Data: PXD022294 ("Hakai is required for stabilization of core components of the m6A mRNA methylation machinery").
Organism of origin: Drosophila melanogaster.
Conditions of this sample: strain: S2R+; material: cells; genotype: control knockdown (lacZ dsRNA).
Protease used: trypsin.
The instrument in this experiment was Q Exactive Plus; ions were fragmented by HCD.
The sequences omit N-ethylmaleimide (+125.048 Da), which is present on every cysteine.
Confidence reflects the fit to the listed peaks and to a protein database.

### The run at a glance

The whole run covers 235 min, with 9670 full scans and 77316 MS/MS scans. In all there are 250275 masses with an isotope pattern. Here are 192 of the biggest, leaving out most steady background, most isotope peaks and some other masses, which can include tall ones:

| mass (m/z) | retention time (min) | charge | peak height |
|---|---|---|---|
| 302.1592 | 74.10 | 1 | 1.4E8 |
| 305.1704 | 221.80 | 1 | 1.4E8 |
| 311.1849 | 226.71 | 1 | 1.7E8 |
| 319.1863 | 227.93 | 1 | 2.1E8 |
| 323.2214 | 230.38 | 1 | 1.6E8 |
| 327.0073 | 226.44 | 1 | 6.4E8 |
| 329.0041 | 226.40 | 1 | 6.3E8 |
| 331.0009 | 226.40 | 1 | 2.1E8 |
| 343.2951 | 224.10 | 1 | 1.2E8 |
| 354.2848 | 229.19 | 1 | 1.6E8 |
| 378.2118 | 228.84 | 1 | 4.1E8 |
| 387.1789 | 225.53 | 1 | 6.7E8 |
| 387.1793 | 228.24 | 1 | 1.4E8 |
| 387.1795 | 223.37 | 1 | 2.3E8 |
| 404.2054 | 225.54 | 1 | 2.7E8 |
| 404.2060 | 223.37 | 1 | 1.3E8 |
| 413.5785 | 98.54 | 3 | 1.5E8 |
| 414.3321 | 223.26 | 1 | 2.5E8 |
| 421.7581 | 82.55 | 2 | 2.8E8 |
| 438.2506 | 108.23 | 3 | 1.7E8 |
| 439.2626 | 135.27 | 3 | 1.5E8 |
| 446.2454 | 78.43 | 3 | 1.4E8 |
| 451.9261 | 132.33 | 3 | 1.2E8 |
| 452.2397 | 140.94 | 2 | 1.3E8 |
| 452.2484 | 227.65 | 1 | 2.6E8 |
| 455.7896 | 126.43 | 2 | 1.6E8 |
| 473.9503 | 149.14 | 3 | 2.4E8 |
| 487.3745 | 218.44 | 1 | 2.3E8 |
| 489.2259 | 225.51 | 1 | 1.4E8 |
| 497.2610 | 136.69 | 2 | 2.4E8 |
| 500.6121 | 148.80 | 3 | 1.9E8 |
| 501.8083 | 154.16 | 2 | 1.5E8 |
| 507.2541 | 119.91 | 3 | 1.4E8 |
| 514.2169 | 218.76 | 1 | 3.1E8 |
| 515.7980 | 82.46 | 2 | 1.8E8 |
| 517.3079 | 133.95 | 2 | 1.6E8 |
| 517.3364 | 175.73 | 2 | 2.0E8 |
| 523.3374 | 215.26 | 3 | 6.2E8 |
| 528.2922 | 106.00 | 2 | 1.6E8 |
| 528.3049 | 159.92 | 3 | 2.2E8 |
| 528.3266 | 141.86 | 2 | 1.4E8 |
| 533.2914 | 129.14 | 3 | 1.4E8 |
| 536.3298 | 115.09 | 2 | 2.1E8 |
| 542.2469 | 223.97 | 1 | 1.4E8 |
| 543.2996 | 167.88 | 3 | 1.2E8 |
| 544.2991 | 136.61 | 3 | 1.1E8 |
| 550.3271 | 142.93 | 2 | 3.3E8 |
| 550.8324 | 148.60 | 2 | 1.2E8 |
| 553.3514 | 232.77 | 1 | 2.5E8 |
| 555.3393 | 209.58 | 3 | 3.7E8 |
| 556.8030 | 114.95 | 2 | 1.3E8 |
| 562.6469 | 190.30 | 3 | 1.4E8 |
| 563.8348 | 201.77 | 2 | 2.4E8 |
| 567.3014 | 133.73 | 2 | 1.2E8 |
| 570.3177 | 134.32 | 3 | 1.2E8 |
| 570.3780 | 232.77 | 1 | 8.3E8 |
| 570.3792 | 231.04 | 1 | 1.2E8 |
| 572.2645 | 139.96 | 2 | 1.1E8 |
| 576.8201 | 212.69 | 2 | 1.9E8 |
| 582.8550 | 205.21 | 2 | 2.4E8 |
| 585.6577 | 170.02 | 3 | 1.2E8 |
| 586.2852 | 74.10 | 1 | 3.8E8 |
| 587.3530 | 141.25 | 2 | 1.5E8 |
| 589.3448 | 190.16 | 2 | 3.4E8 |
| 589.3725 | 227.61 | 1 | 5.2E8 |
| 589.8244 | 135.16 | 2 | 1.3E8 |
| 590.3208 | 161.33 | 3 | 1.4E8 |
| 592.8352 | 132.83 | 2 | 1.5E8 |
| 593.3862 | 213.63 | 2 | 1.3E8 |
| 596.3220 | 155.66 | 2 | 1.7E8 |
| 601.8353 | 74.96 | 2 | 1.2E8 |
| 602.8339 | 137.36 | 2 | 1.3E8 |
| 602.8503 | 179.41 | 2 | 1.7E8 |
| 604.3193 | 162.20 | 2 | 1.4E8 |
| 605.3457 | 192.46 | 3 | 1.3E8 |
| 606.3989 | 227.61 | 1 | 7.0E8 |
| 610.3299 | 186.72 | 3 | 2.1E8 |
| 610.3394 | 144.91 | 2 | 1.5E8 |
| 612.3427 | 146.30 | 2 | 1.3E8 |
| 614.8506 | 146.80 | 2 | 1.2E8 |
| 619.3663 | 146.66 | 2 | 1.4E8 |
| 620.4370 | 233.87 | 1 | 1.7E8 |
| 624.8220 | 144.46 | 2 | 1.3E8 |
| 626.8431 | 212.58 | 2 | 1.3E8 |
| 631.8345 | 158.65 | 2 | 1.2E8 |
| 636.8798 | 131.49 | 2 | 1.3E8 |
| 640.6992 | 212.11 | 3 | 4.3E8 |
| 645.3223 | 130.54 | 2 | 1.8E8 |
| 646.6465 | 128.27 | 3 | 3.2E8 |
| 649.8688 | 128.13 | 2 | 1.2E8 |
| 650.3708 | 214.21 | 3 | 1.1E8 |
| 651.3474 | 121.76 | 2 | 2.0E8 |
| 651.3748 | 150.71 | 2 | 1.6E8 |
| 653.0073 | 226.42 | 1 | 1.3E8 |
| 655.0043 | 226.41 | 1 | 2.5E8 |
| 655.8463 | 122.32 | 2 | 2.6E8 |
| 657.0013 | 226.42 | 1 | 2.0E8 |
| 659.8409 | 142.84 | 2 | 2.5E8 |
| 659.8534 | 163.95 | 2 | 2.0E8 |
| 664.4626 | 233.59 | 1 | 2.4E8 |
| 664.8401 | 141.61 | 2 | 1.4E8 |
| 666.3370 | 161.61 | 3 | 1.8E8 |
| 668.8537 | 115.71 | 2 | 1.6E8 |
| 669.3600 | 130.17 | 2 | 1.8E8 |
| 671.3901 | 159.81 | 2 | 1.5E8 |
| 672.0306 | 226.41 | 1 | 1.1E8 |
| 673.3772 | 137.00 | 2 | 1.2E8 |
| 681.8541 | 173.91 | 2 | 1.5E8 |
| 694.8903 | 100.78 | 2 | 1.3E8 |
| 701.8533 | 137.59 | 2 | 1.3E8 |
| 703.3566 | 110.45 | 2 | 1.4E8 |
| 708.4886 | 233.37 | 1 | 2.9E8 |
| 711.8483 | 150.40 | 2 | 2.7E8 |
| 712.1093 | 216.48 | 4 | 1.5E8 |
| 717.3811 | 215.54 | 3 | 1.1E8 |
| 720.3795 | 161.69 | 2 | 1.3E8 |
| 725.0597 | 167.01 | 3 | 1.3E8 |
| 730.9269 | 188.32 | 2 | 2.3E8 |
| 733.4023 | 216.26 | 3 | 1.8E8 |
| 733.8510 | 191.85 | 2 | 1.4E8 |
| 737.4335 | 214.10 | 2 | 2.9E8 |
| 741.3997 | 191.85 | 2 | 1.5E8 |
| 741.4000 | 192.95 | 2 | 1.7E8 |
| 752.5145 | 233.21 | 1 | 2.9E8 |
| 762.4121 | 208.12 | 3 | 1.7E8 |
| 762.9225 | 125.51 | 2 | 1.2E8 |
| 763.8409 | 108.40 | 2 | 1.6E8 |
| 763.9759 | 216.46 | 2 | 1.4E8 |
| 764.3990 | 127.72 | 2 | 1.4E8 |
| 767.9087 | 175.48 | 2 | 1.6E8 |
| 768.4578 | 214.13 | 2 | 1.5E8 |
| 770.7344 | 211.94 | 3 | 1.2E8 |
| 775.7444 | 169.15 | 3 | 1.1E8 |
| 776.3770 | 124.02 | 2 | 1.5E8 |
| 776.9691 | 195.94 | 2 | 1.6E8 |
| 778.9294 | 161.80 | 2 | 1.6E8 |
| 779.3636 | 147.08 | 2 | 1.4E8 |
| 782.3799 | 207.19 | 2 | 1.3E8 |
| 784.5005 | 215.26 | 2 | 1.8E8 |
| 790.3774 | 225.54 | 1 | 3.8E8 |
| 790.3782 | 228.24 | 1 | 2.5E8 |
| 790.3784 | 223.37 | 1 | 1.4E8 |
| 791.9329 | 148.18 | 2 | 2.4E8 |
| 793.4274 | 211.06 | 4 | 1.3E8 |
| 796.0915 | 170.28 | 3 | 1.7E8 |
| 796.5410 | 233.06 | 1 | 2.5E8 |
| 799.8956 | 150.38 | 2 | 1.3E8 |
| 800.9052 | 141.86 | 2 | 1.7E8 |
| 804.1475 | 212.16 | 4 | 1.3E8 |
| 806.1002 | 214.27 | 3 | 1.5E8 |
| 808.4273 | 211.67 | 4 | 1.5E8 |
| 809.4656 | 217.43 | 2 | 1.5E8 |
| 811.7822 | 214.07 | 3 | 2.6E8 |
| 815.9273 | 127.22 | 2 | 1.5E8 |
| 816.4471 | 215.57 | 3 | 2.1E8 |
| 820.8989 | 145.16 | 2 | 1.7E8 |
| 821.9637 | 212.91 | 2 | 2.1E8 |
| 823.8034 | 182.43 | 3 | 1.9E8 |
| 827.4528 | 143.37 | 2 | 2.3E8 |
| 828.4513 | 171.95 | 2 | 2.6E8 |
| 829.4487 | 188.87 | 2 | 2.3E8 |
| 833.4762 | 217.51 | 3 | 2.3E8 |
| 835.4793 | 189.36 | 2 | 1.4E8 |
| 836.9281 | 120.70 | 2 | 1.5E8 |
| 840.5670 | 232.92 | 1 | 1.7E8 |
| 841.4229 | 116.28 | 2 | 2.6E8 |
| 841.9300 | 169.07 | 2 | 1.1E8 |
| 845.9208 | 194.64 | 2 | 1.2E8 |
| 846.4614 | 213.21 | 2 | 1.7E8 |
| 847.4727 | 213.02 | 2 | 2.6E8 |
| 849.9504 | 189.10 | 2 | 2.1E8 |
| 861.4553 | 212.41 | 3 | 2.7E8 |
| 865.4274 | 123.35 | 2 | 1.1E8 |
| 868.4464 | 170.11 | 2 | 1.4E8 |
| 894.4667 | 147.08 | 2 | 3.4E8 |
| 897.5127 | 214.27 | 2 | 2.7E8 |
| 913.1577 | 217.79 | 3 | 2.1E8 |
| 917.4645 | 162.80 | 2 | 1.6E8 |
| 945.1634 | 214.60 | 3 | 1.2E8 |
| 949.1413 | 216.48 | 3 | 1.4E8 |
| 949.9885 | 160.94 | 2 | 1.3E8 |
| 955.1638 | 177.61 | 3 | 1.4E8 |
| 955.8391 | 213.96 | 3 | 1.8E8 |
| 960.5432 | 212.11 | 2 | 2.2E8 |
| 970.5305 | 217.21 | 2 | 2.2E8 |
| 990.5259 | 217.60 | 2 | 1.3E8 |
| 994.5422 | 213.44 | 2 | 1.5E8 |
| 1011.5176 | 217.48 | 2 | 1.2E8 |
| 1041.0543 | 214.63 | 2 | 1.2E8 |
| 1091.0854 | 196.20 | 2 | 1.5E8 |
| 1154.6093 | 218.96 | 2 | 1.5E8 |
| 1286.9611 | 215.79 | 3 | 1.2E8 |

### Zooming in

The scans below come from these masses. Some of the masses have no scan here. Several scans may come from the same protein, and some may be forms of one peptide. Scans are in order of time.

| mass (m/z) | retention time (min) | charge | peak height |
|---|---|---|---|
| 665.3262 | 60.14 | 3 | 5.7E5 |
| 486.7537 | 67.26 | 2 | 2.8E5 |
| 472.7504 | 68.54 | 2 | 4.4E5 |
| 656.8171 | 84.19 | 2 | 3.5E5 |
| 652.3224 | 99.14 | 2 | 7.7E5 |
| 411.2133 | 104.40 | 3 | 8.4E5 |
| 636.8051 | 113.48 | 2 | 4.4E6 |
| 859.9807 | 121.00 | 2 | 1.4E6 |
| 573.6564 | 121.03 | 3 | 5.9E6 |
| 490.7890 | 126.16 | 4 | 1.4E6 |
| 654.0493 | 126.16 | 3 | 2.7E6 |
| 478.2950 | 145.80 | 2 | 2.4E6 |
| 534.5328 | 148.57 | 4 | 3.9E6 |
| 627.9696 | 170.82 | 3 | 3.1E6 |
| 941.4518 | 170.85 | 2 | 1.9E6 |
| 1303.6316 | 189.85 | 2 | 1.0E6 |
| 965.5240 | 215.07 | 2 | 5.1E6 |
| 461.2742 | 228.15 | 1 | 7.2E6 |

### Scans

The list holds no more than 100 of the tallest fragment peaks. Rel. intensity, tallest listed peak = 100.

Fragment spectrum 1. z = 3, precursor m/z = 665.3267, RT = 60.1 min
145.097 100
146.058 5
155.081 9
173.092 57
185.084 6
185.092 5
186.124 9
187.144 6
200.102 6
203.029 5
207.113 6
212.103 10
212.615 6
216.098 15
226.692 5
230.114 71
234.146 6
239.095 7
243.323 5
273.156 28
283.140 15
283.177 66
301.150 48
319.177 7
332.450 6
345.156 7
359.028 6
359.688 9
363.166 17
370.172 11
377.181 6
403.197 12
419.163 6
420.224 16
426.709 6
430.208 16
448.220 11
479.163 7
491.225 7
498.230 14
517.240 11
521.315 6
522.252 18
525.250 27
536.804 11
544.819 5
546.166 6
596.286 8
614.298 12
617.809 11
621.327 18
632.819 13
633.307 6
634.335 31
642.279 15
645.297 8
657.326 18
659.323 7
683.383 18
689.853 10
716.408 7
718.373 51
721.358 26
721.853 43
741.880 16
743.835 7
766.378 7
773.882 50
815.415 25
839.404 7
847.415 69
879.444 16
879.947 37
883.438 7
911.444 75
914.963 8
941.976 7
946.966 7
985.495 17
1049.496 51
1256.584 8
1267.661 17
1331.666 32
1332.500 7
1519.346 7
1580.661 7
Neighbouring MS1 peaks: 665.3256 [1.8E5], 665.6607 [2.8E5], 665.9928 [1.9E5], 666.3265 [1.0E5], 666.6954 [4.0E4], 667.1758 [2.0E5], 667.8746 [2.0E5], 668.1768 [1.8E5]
Matched peaks:
234.146: y2
522.252: y6
621.327: y7
718.373: y8
359.688: y8 2+
1049.496: y11
525.250: y11 2+
617.809: y13 2+
1331.666: y14
773.882: y16 2+
847.415: y17 2+
911.444: y19 2+
946.966: y20 2+
173.092: b2
230.114: b3
301.150: b4
448.220: b5
985.495: y11-CH4SO
1267.661: y14-CH4SO
657.326: y14-H2O 2+
721.358: y15-H2O 2+
721.853: y15-NH3 2+
741.880: y16-CH4SO 2+
815.415: y17-CH4SO 2+
879.444: y19-CH4SO 2+
914.963: y20-CH4SO 2+
155.081: b2-H2O
212.103: b3-H2O
283.140: b4-H2O
430.208: b5-H2O
517.240: b6-H2O
645.297: b7-H2O
145.097: a2
273.156: a4
420.224: a5
659.323: p-H2O 3+
185.092: int PS
186.124: int GK
200.102: int AGA
216.098: int SQ
283.177: int PGK
345.156: int FSQ-H2O
363.166: int FSQ
370.172: int SQPG
614.298: int PGKPSM(ox)
ID: TAGAFSQPGKPSM(ox)PVGSGSSK
Confidence: near certain

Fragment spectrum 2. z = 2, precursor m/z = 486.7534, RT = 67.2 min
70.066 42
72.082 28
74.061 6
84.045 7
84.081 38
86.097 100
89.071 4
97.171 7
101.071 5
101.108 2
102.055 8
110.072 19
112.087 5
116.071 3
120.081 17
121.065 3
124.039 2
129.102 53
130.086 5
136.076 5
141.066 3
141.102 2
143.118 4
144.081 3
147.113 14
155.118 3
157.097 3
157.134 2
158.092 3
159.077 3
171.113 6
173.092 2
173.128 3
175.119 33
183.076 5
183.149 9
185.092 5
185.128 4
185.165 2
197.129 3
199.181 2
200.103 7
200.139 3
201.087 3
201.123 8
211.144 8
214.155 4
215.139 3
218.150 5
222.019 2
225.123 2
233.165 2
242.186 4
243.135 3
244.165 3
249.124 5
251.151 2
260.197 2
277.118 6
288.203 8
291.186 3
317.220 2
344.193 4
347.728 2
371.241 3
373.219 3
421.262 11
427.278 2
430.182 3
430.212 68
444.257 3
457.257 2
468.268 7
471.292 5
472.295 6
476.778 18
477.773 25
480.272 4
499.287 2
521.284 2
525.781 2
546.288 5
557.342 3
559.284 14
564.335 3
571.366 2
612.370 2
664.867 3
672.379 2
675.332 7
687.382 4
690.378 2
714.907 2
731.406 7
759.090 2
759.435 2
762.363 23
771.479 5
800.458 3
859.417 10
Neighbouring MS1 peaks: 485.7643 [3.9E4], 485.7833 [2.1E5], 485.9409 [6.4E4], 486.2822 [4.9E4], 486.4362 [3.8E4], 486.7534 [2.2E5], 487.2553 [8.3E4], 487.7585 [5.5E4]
Matched peaks:
175.119: y1
288.203: y2
546.288: y4
675.332: y5
762.363: y6
859.417: y7
430.212: y7 2+
211.144: b2
158.092: y1-NH3
183.149: a2
70.066: immonium P
84.045: immonium E-H2O
86.097: immonium L/I
102.055: immonium E
112.087: immonium R-NH3
ID: LPSEEEIR
Confidence: near certain

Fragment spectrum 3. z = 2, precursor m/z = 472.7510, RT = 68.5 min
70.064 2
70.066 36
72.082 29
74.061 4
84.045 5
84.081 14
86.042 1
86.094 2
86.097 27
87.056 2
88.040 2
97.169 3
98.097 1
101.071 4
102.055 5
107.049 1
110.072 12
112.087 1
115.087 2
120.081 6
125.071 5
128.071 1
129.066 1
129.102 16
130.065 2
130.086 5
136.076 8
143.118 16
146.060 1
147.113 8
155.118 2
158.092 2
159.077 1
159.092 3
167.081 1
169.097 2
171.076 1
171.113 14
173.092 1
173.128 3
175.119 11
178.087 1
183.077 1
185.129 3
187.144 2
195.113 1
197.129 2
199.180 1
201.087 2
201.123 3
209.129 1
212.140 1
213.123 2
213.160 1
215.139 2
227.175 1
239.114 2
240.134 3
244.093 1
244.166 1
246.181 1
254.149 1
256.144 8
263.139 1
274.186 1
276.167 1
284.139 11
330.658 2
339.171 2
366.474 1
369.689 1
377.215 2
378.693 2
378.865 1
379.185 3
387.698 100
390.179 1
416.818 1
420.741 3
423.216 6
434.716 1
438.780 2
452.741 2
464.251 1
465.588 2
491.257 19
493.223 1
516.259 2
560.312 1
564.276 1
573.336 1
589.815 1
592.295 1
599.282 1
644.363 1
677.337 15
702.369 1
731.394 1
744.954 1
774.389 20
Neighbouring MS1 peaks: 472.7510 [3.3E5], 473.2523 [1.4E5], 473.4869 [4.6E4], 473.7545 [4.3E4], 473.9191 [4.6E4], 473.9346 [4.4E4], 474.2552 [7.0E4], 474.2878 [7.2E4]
Matched peaks:
175.119: y1
276.167: y2
377.215: y3
491.257: y4
677.337: y5
339.171: y5 2+
774.389: y6
387.698: y6 2+
423.216: y7 2+
171.113: b2
158.092: y1-NH3
330.658: y5-NH3 2+
378.693: y6-H2O 2+
379.185: y6-NH3 2+
143.118: a2
169.097: int AP
256.144: int PW-CO
284.139: int PW
70.066: immonium P
72.082: immonium V
74.061: immonium T
87.056: immonium N
112.087: immonium R-NH3
159.092: immonium W
ID: VAPWNTTR
Confidence: near certain

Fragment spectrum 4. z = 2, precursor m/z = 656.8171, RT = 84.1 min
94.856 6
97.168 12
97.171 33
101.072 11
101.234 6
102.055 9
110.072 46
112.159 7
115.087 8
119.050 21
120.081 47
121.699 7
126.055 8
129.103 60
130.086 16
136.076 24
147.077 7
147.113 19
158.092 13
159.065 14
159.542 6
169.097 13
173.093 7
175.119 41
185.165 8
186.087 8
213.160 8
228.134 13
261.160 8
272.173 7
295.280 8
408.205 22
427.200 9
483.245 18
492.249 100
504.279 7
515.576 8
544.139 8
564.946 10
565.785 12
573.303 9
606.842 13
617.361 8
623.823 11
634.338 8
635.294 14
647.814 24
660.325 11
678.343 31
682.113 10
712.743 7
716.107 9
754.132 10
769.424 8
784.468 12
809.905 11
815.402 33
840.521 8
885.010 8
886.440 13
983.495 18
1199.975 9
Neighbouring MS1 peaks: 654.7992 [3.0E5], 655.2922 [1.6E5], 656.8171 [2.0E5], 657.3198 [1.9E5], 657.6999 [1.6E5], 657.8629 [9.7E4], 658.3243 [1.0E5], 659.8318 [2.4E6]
Matched peaks:
175.119: y1
678.343: y6
815.402: y7
408.205: y7 2+
886.440: y8
983.495: y9
492.249: y9 2+
565.785: y10 2+
427.200: b4
635.294: b6
158.092: y1-NH3
573.303: y5-H2O
483.245: y9-H2O 2+
647.814: p-H2O 2+
169.097: int PA
101.072: immonium Q
102.055: immonium E
110.072: immonium H
120.081: immonium F
ID: (pyro)-QAFPAHSESSIR
Confidence: very likely

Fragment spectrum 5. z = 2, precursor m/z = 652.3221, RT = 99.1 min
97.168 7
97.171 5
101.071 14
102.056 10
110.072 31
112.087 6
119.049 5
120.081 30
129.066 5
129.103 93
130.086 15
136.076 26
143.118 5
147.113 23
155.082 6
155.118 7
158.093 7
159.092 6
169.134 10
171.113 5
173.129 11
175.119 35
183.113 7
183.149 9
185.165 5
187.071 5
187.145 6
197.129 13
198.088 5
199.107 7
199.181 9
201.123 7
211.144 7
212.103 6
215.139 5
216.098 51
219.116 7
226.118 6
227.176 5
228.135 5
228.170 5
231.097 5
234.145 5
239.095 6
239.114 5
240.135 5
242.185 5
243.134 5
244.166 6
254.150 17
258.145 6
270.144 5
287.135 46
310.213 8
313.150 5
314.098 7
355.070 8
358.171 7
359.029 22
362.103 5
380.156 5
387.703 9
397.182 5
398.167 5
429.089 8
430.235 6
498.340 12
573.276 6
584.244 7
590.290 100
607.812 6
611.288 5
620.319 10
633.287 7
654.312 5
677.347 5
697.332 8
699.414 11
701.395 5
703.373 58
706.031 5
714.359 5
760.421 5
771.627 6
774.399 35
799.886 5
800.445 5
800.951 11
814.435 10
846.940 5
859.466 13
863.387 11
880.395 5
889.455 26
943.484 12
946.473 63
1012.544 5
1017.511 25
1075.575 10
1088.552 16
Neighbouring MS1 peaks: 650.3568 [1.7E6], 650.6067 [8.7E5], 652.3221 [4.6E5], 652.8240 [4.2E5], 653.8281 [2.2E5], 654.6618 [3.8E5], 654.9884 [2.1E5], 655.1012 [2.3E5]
Matched peaks:
175.119: y1
590.290: y6
703.373: y7
889.455: y8
946.473: y9
1017.511: y10
1088.552: y11
216.098: b2
287.135: b3
358.171: b4
714.359: b7
158.093: y1-NH3
198.088: b2-H2O
397.182: b5-H2O
398.167: b5-NH3
584.244: b6-NH3
697.332: b7-NH3
112.087: immonium R-NH3
159.092: immonium W
ID: TNAAGWLPSSGSR
Confidence: near certain

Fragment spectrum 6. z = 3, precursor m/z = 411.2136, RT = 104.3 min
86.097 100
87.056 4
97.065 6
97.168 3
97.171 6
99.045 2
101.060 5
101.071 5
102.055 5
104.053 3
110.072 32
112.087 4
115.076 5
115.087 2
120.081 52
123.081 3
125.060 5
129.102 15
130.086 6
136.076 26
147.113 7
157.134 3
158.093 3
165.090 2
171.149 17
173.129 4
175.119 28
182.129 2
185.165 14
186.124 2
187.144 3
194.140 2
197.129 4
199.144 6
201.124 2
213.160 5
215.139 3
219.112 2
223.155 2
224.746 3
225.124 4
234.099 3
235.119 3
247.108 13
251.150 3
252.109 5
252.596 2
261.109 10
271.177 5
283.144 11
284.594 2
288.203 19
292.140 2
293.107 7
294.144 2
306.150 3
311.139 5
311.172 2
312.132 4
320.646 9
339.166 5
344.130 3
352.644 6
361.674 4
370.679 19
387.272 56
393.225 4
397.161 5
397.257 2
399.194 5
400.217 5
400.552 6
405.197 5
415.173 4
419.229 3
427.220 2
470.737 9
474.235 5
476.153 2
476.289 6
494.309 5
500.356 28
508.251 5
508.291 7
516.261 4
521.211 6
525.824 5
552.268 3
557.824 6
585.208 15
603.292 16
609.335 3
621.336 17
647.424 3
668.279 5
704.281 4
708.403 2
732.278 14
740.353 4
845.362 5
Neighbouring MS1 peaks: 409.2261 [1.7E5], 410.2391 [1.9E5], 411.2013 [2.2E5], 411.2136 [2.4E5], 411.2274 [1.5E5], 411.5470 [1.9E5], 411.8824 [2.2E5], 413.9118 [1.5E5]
Matched peaks:
175.119: y1
288.203: y2
387.272: y3
194.140: y3 2+
500.356: y4
647.424: y5
585.208: b5
293.107: b5 2+
732.278: b6
845.362: b7
158.093: y1-NH3
271.177: y2-NH3
292.140: b3-CH4SO
521.211: b5-CH4SO
284.594: b5-NH3 2+
668.279: b6-CH4SO
704.281: a6
185.165: int LV-CO
213.160: int LV
252.109: int HN
86.097: immonium L/I
87.056: immonium N
104.053: immonium M
110.072: immonium H
112.087: immonium R-NH3
120.081: immonium F
ID: M(ox)AHNDFLVIR
Confidence: near certain

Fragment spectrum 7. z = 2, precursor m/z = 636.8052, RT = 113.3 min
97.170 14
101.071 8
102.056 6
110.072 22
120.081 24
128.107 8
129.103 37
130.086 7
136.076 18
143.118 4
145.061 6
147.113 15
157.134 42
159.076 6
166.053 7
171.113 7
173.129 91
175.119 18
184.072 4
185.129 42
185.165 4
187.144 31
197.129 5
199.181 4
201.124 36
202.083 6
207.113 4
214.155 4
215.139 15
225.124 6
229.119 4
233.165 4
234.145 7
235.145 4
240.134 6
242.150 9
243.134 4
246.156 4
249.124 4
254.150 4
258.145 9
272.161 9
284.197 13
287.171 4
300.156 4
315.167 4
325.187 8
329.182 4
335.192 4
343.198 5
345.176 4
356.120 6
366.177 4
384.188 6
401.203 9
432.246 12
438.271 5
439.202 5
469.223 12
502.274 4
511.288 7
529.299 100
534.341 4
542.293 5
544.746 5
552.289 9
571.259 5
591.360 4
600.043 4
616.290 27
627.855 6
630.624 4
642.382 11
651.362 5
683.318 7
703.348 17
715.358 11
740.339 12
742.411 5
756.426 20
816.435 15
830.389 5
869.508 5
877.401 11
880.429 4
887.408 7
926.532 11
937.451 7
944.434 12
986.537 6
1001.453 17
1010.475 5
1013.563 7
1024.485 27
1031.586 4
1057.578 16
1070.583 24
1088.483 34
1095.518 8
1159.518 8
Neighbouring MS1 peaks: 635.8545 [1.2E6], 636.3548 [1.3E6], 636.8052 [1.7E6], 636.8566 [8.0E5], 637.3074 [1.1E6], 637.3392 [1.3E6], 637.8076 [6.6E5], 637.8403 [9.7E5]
Matched peaks:
175.119: y1
469.223: y3
616.290: y4
715.358: y5
830.389: y6
887.408: y7
944.434: y8
1001.453: y9
1088.483: y10
544.746: y10 2+
1159.518: y11
185.129: b2
272.161: b3
329.182: b4
552.289: y4-CH4SO
651.362: y5-CH4SO
880.429: y8-CH4SO
937.451: y9-CH4SO
1024.485: y10-CH4SO
1095.518: y11-CH4SO
571.259: y11-H2O 2+
254.150: b3-H2O
157.134: a2
184.072: int SGG-H2O
202.083: int SGG
120.081: immonium F
ID: IASGGGDVFFM(ox)R
Confidence: near certain
Probably mixed in: SLGSGLNLPPTSK/2 at m/z 635.86, with y1 147.113, b2 201.124, y2 234.145, b3 258.145, y3 335.192, b4 345.176, y4 432.246, y5 529.299, y6 642.382, b8 742.411, y7 756.426, y8 869.508, y9 926.532, y10 1013.563, y11 1070.583

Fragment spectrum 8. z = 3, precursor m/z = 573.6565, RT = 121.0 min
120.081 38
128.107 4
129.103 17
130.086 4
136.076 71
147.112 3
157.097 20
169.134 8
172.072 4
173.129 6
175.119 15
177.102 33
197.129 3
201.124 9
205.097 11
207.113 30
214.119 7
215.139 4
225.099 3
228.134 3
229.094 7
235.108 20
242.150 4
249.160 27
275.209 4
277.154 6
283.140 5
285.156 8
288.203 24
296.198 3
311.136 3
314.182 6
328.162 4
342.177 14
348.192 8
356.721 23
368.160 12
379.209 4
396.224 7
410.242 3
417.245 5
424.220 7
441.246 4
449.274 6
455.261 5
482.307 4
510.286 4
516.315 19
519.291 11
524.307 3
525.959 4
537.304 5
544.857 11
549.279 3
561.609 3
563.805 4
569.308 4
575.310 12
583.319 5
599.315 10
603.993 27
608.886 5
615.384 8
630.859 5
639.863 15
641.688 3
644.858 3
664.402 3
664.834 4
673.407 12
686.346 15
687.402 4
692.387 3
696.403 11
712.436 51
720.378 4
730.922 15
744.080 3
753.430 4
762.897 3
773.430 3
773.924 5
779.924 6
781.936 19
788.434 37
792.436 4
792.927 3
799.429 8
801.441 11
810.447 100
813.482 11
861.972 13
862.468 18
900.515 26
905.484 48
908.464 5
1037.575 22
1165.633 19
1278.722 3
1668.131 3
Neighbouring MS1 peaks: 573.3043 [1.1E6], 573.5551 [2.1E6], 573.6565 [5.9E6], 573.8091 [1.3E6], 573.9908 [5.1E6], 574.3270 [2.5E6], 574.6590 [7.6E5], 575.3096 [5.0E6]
Matched peaks:
175.119: y1
288.203: y2
417.245: y3
516.315: y4
615.384: y5
712.436: y6
356.721: y6 2+
813.482: y7
900.515: y8
1037.575: y9
519.291: y9 2+
1165.633: y10
583.319: y10 2+
1278.722: y11
639.863: y11 2+
696.403: y12 2+
753.430: y13 2+
781.936: y14 2+
810.447: y15 2+
157.097: b2
214.119: b3
328.162: b4
441.246: b5
510.286: y9-H2O 2+
630.859: y11-H2O 2+
687.402: y12-H2O 2+
773.430: y14-NH3 2+
311.136: b4-NH3
424.220: b5-NH3
537.304: b6-NH3
801.441: b8-H2O
129.103: a2
169.134: int PV-CO
172.072: int GN
197.129: int PV
225.099: int HS
228.134: int NL
229.094: int GGN
242.150: int IQ
285.156: int GNL
296.198: int PVV
342.177: int GGNL
379.209: int IQH
ID: VGGNLIQHSTPVVELR
Confidence: near certain

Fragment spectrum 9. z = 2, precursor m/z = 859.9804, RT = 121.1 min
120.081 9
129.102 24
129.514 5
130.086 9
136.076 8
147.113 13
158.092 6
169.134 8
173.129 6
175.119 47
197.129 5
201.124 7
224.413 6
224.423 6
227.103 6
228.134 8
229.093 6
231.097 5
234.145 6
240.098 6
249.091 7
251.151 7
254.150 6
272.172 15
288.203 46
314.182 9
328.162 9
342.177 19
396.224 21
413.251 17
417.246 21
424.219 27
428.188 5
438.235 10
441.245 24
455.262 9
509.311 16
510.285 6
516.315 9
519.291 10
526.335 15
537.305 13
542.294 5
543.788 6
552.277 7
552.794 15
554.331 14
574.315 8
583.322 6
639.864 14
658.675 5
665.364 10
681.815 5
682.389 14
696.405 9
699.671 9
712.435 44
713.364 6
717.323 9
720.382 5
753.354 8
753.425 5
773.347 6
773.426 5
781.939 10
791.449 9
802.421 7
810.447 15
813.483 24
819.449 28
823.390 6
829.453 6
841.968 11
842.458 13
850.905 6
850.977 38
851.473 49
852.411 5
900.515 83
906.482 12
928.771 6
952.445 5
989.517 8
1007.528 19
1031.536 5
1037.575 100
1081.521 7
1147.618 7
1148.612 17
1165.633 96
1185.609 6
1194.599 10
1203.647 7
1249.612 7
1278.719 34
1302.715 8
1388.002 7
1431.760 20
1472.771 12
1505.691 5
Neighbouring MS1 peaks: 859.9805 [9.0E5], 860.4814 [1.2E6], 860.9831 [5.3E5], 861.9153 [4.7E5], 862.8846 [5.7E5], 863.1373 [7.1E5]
The same neutral mass as scan 8, at another charge and at about the same time. Recurring here: that scan's y10, y10 2+, y11, y11 2+, y12 2+, y13 2+, y14 2+ and y15 2+.
Matched peaks:
175.119: y1
288.203: y2
417.246: y3
516.315: y4
712.435: y6
813.483: y7
900.515: y8
1037.575: y9
519.291: y9 2+
1165.633: y10
583.322: y10 2+
1278.719: y11
639.864: y11 2+
696.405: y12 2+
753.425: y13 2+
781.939: y14 2+
810.447: y15 2+
328.162: b4
441.245: b5
554.331: b6
682.389: b7
819.449: b8
906.482: b9
1007.528: b10
552.794: b11 2+
1203.647: b12
1302.715: b13
1431.760: b14
158.092: y1-NH3
510.285: y9-H2O 2+
1147.618: y10-H2O
1148.612: y10-NH3
574.315: y10-H2O 2+
773.426: y14-NH3 2+
424.219: b5-NH3
537.305: b6-NH3
665.364: b7-NH3
802.421: b8-NH3
989.517: b10-H2O
543.788: b11-H2O 2+
129.102: a2
413.251: a5
526.335: a6
791.449: a8
850.977: p-H2O 2+
851.473: p-NH3 2+
169.134: int PV-CO
197.129: int PV
228.134: int NL
229.093: int GGN
342.177: int GGNL
ID: VGGNLIQHSTPVVELR
Confidence: near certain

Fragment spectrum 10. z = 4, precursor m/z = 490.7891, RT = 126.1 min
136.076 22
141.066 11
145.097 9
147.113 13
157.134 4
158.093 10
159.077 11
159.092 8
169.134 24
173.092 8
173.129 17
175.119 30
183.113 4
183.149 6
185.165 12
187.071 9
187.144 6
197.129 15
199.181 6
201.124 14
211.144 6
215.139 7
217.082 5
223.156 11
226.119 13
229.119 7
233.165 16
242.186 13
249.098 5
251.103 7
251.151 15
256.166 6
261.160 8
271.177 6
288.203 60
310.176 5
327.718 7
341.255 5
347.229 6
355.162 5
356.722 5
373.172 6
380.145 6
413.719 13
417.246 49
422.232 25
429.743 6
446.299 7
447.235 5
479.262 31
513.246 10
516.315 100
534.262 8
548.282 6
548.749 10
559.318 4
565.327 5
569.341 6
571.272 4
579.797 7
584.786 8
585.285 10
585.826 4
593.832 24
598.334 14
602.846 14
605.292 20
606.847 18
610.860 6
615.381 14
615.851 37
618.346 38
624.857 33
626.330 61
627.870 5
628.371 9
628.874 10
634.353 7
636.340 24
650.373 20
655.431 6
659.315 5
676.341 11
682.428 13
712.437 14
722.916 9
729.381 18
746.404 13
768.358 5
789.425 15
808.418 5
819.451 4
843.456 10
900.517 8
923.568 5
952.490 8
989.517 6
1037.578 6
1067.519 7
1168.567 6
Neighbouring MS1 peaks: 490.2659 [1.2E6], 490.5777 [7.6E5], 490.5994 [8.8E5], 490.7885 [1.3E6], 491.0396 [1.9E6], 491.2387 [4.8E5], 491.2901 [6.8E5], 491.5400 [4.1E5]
Compared with scan 8, the neutral mass is about 241.18 Da heavier. The peaks in common include scan 8's y2, y3, y4, y5, y6, y6 2+, y8 and y9. Moved by the same mass: that scan's b4 to 569.341 (b6 here), b5 to 682.428 (b7 here).
Matched peaks:
175.119: y1
288.203: y2
417.246: y3
516.315: y4
615.381: y5
712.437: y6
356.722: y6 2+
900.517: y8
1037.578: y9
242.186: b2
341.255: b3
569.341: b6
682.428: b7
923.568: b9
624.857: b12 2+
722.916: b14 2+
158.093: y1-NH3
271.177: y2-NH3
565.327: b11-H2O 2+
615.851: b12-H2O 2+
ID: LKVGGNLIQHSTPVVELR
Confidence: near certain
Probably mixed in: HILDFPQGDVTVK/3 at m/z 490.26, with y1 147.113, b2 251.151, y3 347.229, y4 446.299, b4 479.262, y6 618.346, b5 626.330, y7 746.404, y8 843.456

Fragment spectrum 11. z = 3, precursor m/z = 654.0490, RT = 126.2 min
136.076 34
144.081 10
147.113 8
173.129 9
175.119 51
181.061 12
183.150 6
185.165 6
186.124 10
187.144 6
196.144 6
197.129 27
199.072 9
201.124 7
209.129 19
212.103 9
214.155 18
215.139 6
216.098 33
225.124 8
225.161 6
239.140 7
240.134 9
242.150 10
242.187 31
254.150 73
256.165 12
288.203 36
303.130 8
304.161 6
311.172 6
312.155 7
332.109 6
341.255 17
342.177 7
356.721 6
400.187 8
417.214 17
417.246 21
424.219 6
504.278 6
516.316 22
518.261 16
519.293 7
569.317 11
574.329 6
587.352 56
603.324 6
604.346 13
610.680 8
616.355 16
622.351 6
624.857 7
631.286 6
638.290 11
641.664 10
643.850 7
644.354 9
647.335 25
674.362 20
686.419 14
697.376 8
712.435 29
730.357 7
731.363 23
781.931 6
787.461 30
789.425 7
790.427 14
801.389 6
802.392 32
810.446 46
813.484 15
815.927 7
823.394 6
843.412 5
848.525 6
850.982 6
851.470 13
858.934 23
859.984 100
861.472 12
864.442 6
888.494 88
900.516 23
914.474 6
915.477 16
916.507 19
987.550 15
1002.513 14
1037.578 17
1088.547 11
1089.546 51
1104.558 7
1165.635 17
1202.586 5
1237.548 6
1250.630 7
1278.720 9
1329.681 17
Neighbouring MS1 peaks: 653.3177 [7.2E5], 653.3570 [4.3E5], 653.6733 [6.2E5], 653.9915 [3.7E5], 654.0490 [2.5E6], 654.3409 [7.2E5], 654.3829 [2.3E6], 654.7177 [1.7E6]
The same neutral mass as scan 10, in a different charge state and at about the same time. Shared peaks include scan 10's y1, y2, y3, y4, y6, y6 2+, y8 and y9.
Matched peaks:
175.119: y1
288.203: y2
417.246: y3
209.129: y3 2+
516.316: y4
712.435: y6
356.721: y6 2+
813.484: y7
900.516: y8
1037.578: y9
519.293: y9 2+
1165.635: y10
1278.720: y11
781.931: y14 2+
810.446: y15 2+
859.984: y16 2+
616.355: y17 3+
242.187: b2
341.255: b3
574.329: b11 2+
624.857: b12 2+
850.982: y16-H2O 2+
851.470: y16-NH3 2+
225.161: b2-NH3
342.177: int GGNL
ID: LKVGGNLIQHSTPVVELR
Confidence: near certain

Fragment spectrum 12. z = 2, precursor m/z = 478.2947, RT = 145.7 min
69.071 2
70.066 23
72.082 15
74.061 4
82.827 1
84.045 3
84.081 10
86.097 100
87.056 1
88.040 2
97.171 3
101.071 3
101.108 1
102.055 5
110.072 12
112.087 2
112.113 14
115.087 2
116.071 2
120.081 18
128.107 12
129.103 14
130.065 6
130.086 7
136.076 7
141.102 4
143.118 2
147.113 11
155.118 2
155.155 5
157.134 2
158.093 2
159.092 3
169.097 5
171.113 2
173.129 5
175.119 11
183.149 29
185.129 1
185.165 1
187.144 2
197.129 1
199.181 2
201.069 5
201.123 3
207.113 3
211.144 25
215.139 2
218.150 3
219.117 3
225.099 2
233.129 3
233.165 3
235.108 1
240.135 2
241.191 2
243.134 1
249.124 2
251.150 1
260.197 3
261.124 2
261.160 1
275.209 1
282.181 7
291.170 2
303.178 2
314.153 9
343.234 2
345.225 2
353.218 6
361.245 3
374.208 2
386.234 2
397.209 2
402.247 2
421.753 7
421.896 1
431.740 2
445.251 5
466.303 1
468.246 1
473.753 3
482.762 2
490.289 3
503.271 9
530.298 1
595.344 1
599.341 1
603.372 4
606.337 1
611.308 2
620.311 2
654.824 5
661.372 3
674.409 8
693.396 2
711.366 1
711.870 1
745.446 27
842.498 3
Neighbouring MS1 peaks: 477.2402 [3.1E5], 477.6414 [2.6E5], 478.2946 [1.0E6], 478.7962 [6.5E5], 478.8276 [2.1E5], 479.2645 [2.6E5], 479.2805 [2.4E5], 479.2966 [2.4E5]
Matched peaks:
147.113: y1
275.209: y2
745.446: y6
842.498: y7
421.753: y7 2+
211.144: b2
445.251: b4
129.103: y1-H2O
130.086: y1-NH3
183.149: a2
70.066: immonium P
72.082: immonium V
84.081: immonium K-NH3
86.097: immonium L/I
101.108: immonium K
110.072: immonium H
ID: IPHPHVKK
Confidence: toss-up

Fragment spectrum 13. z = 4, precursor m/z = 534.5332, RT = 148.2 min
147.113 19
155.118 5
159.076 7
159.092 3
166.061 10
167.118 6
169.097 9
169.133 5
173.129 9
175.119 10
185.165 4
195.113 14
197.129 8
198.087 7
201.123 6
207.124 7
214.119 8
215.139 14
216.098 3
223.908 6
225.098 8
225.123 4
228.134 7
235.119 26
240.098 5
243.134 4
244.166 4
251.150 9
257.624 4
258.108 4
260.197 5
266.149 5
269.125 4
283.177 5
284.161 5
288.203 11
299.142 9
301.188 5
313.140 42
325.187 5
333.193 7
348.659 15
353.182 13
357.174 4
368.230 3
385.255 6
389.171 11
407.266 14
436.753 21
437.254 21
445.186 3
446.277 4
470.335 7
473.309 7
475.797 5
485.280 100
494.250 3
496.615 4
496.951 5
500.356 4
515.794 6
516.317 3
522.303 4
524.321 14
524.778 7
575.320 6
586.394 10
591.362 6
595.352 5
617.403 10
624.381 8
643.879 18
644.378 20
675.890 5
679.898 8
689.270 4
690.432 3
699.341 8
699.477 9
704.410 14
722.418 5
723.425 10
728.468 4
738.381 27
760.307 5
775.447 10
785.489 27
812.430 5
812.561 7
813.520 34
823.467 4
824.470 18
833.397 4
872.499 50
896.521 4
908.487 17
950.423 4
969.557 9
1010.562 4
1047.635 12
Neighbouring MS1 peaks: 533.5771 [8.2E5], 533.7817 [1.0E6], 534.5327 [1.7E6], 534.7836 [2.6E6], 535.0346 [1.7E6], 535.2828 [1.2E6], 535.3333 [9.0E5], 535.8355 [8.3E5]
Matched peaks:
147.113: y1
260.197: y2
470.335: y4
617.403: y5
813.520: y7
407.266: y7 2+
475.797: y8 2+
1047.635: y9
524.321: y9 2+
624.381: y11 2+
445.186: b4
689.270: b6
760.307: b7
833.397: b15 2+
679.898: y12-NH3 2+
ID: YSHGPM(ox)AQSIPHPVFPLLK
Confidence: near certain

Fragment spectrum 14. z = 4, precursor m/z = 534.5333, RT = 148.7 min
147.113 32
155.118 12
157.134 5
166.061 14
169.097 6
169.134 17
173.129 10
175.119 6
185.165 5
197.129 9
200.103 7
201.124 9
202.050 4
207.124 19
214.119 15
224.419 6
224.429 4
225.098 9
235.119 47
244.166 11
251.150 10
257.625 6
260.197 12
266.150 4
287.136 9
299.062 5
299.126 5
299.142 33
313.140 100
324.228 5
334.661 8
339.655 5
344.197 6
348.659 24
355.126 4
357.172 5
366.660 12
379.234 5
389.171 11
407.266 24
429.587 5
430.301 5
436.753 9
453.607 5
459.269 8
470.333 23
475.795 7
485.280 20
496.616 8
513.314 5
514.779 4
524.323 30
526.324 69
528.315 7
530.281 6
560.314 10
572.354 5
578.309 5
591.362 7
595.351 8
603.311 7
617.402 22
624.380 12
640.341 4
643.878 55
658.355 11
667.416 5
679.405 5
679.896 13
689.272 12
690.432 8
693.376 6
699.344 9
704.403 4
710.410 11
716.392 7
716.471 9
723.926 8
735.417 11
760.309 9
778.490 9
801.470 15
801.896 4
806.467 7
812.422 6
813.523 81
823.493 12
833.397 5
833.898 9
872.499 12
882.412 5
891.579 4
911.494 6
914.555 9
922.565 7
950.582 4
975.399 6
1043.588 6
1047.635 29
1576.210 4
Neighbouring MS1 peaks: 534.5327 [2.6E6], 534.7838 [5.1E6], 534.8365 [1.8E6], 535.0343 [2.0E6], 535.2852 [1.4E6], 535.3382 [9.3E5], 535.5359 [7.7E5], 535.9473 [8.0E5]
Same precursor as scan 13. Shared peaks include scan 13's y4, y5, y7, y7 2+, y8 2+, y9, y9 2+ and y11 2+.
Matched peaks:
147.113: y1
260.197: y2
470.333: y4
617.402: y5
716.471: y6
813.523: y7
407.266: y7 2+
950.582: y8
475.795: y8 2+
1047.635: y9
524.323: y9 2+
624.380: y11 2+
723.926: y13 2+
689.272: b6
760.309: b7
975.399: b9
833.397: b15 2+
572.354: y10-NH3 2+
679.405: y12-H2O 2+
679.896: y12-NH3 2+
530.281: p-NH3 4+
287.136: int AQS
324.228: int PLL
344.197: int PVF
578.309: int PHPVF
667.416: int PVFPLL
833.898: b15 2+ 13C
ID: YSHGPM(ox)AQSIPHPVFPLLK
Confidence: near certain

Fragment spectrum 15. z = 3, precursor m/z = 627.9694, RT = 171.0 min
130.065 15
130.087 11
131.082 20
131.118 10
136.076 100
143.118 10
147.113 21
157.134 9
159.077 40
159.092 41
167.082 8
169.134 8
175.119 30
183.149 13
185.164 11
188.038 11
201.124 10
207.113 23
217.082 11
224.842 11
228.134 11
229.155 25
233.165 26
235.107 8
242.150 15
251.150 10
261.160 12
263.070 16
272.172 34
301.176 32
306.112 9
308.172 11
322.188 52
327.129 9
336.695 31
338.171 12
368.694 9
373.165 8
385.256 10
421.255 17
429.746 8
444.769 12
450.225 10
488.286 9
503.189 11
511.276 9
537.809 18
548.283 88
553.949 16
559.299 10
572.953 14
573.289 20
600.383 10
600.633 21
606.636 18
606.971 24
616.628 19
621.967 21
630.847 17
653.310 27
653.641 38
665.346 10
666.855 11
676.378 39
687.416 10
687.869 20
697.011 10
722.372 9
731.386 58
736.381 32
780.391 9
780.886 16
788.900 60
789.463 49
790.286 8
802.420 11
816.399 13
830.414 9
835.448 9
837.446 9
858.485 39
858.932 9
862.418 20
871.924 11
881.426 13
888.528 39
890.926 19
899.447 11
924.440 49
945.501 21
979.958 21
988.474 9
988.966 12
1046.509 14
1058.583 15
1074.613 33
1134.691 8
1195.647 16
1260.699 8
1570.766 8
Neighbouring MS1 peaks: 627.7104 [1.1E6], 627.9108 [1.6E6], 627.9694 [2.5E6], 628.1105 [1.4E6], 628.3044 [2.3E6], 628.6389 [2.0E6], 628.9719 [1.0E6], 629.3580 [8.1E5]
Matched peaks:
175.119: y1
322.188: y2
548.283: y4
676.378: y5
789.463: y6
888.528: y7
444.769: y7 2+
1074.613: y8
537.809: y8 2+
1260.699: y9
630.847: y9 2+
687.869: y10 2+
731.386: y11 2+
788.900: y12 2+
862.418: y13 2+
890.926: y14 2+
159.077: b2
306.112: b3
780.391: y12-NH3 2+
830.414: y13-CH4SO 2+
858.932: y14-CH4SO 2+
790.286: b7-H2O
131.082: a2
606.636: p-CH4SO 3+
621.967: p-H2O 3+
503.189: int DSNW
159.092: immonium W
606.971: p-CH4SO 3+ 13C
780.886: y12-NH3 2+ 13C
ID: TGM(ox)DSNWWVIKPEFR
Confidence: near certain

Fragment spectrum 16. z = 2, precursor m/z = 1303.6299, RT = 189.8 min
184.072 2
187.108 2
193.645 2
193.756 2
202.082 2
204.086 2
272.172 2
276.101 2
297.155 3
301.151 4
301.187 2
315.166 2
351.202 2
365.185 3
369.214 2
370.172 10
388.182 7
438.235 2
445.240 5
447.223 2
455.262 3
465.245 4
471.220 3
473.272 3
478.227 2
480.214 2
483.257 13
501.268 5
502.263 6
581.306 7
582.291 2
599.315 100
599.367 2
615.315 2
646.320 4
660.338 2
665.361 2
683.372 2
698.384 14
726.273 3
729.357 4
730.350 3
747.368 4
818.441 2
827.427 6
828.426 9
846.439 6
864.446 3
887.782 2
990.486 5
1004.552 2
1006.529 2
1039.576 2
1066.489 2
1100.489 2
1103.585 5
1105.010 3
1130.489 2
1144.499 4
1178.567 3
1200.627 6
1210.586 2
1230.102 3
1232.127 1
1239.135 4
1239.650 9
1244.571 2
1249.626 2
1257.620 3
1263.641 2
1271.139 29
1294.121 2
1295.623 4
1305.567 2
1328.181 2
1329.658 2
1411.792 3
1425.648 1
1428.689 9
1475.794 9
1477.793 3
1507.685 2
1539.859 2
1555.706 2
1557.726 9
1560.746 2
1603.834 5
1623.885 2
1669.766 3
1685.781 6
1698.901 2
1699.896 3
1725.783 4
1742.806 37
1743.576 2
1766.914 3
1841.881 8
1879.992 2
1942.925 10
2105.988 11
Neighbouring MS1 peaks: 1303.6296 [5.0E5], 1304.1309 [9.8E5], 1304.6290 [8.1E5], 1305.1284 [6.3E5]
Matched peaks:
445.240: y4
502.263: y5
599.315: y6
698.384: y7
827.427: y8
990.486: y9
1200.627: y11
1428.689: y12
1557.726: y13
1685.781: y14
1742.806: y15
1841.881: y16
1942.925: y17
2105.988: y18
1210.586: y21 2+
187.108: b2
301.151: b3
388.182: b4
501.268: b5
864.446: b8
1178.567: b11
581.306: y6-H2O
582.291: y6-NH3
1725.783: y15-NH3
370.172: b4-H2O
483.257: b5-H2O
646.320: b6-H2O
747.368: b7-H2O
846.439: b8-H2O
473.272: a5
184.072: int NS-H2O
202.082: int NS
297.155: int NSI-H2O
315.166: int NSI
351.202: int VPGP
478.227: int NSIY
ID: SVNSIYTVGQECPLYEVPGPNSK
Confidence: near certain

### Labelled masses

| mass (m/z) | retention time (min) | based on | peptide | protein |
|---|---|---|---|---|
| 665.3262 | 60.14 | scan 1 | TAGAFSQPGKPSM(ox)PVGSGSSK | Taf1 |
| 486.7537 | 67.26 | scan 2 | LPSEEEIR | Taf1 |
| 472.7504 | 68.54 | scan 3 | VAPWNTTR | Taf1 |
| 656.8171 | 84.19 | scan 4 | (pyro)-QAFPAHSESSIR | Taf1 |
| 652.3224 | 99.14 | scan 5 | TNAAGWLPSSGSR | Taf1 |
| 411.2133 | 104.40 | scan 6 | M(ox)AHNDFLVIR | Taf1 |
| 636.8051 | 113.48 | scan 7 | IASGGGDVFFM(ox)R | Taf1 |
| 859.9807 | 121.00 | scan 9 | VGGNLIQHSTPVVELR | Taf1 |
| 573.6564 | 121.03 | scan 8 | VGGNLIQHSTPVVELR | Taf1 |
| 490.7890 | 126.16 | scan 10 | LKVGGNLIQHSTPVVELR | Taf1 |
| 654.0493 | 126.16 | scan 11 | LKVGGNLIQHSTPVVELR | Taf1 |
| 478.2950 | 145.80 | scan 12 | IPHPHVKK (only a guess) | Taf1, if the peptide is right |
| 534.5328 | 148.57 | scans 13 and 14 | YSHGPM(ox)AQSIPHPVFPLLK | Taf1 |
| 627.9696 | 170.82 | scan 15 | TGM(ox)DSNWWVIKPEFR | Taf1 |
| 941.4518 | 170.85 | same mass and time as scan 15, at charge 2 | TGM(ox)DSNWWVIKPEFR | Taf1 |
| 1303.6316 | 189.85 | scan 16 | SVNSIYTVGQECPLYEVPGPNSK | Taf1 |
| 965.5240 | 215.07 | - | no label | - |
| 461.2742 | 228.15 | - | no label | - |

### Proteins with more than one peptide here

- Scans 1, 2, 3, 4, 5, 6, 7, 8, 9, 10, 11, 13, 14, 15 and 16: 12 peptides of Transcription initiation factor TFIID subunit 1 (Taf1, P51123). These scans cover residues 442-475, 627-644, 668-686, 700-711, 802-811, 820-842, 877-888, 900-922 and 974-981 of its 2129 residues. Scan 12 may belong here too.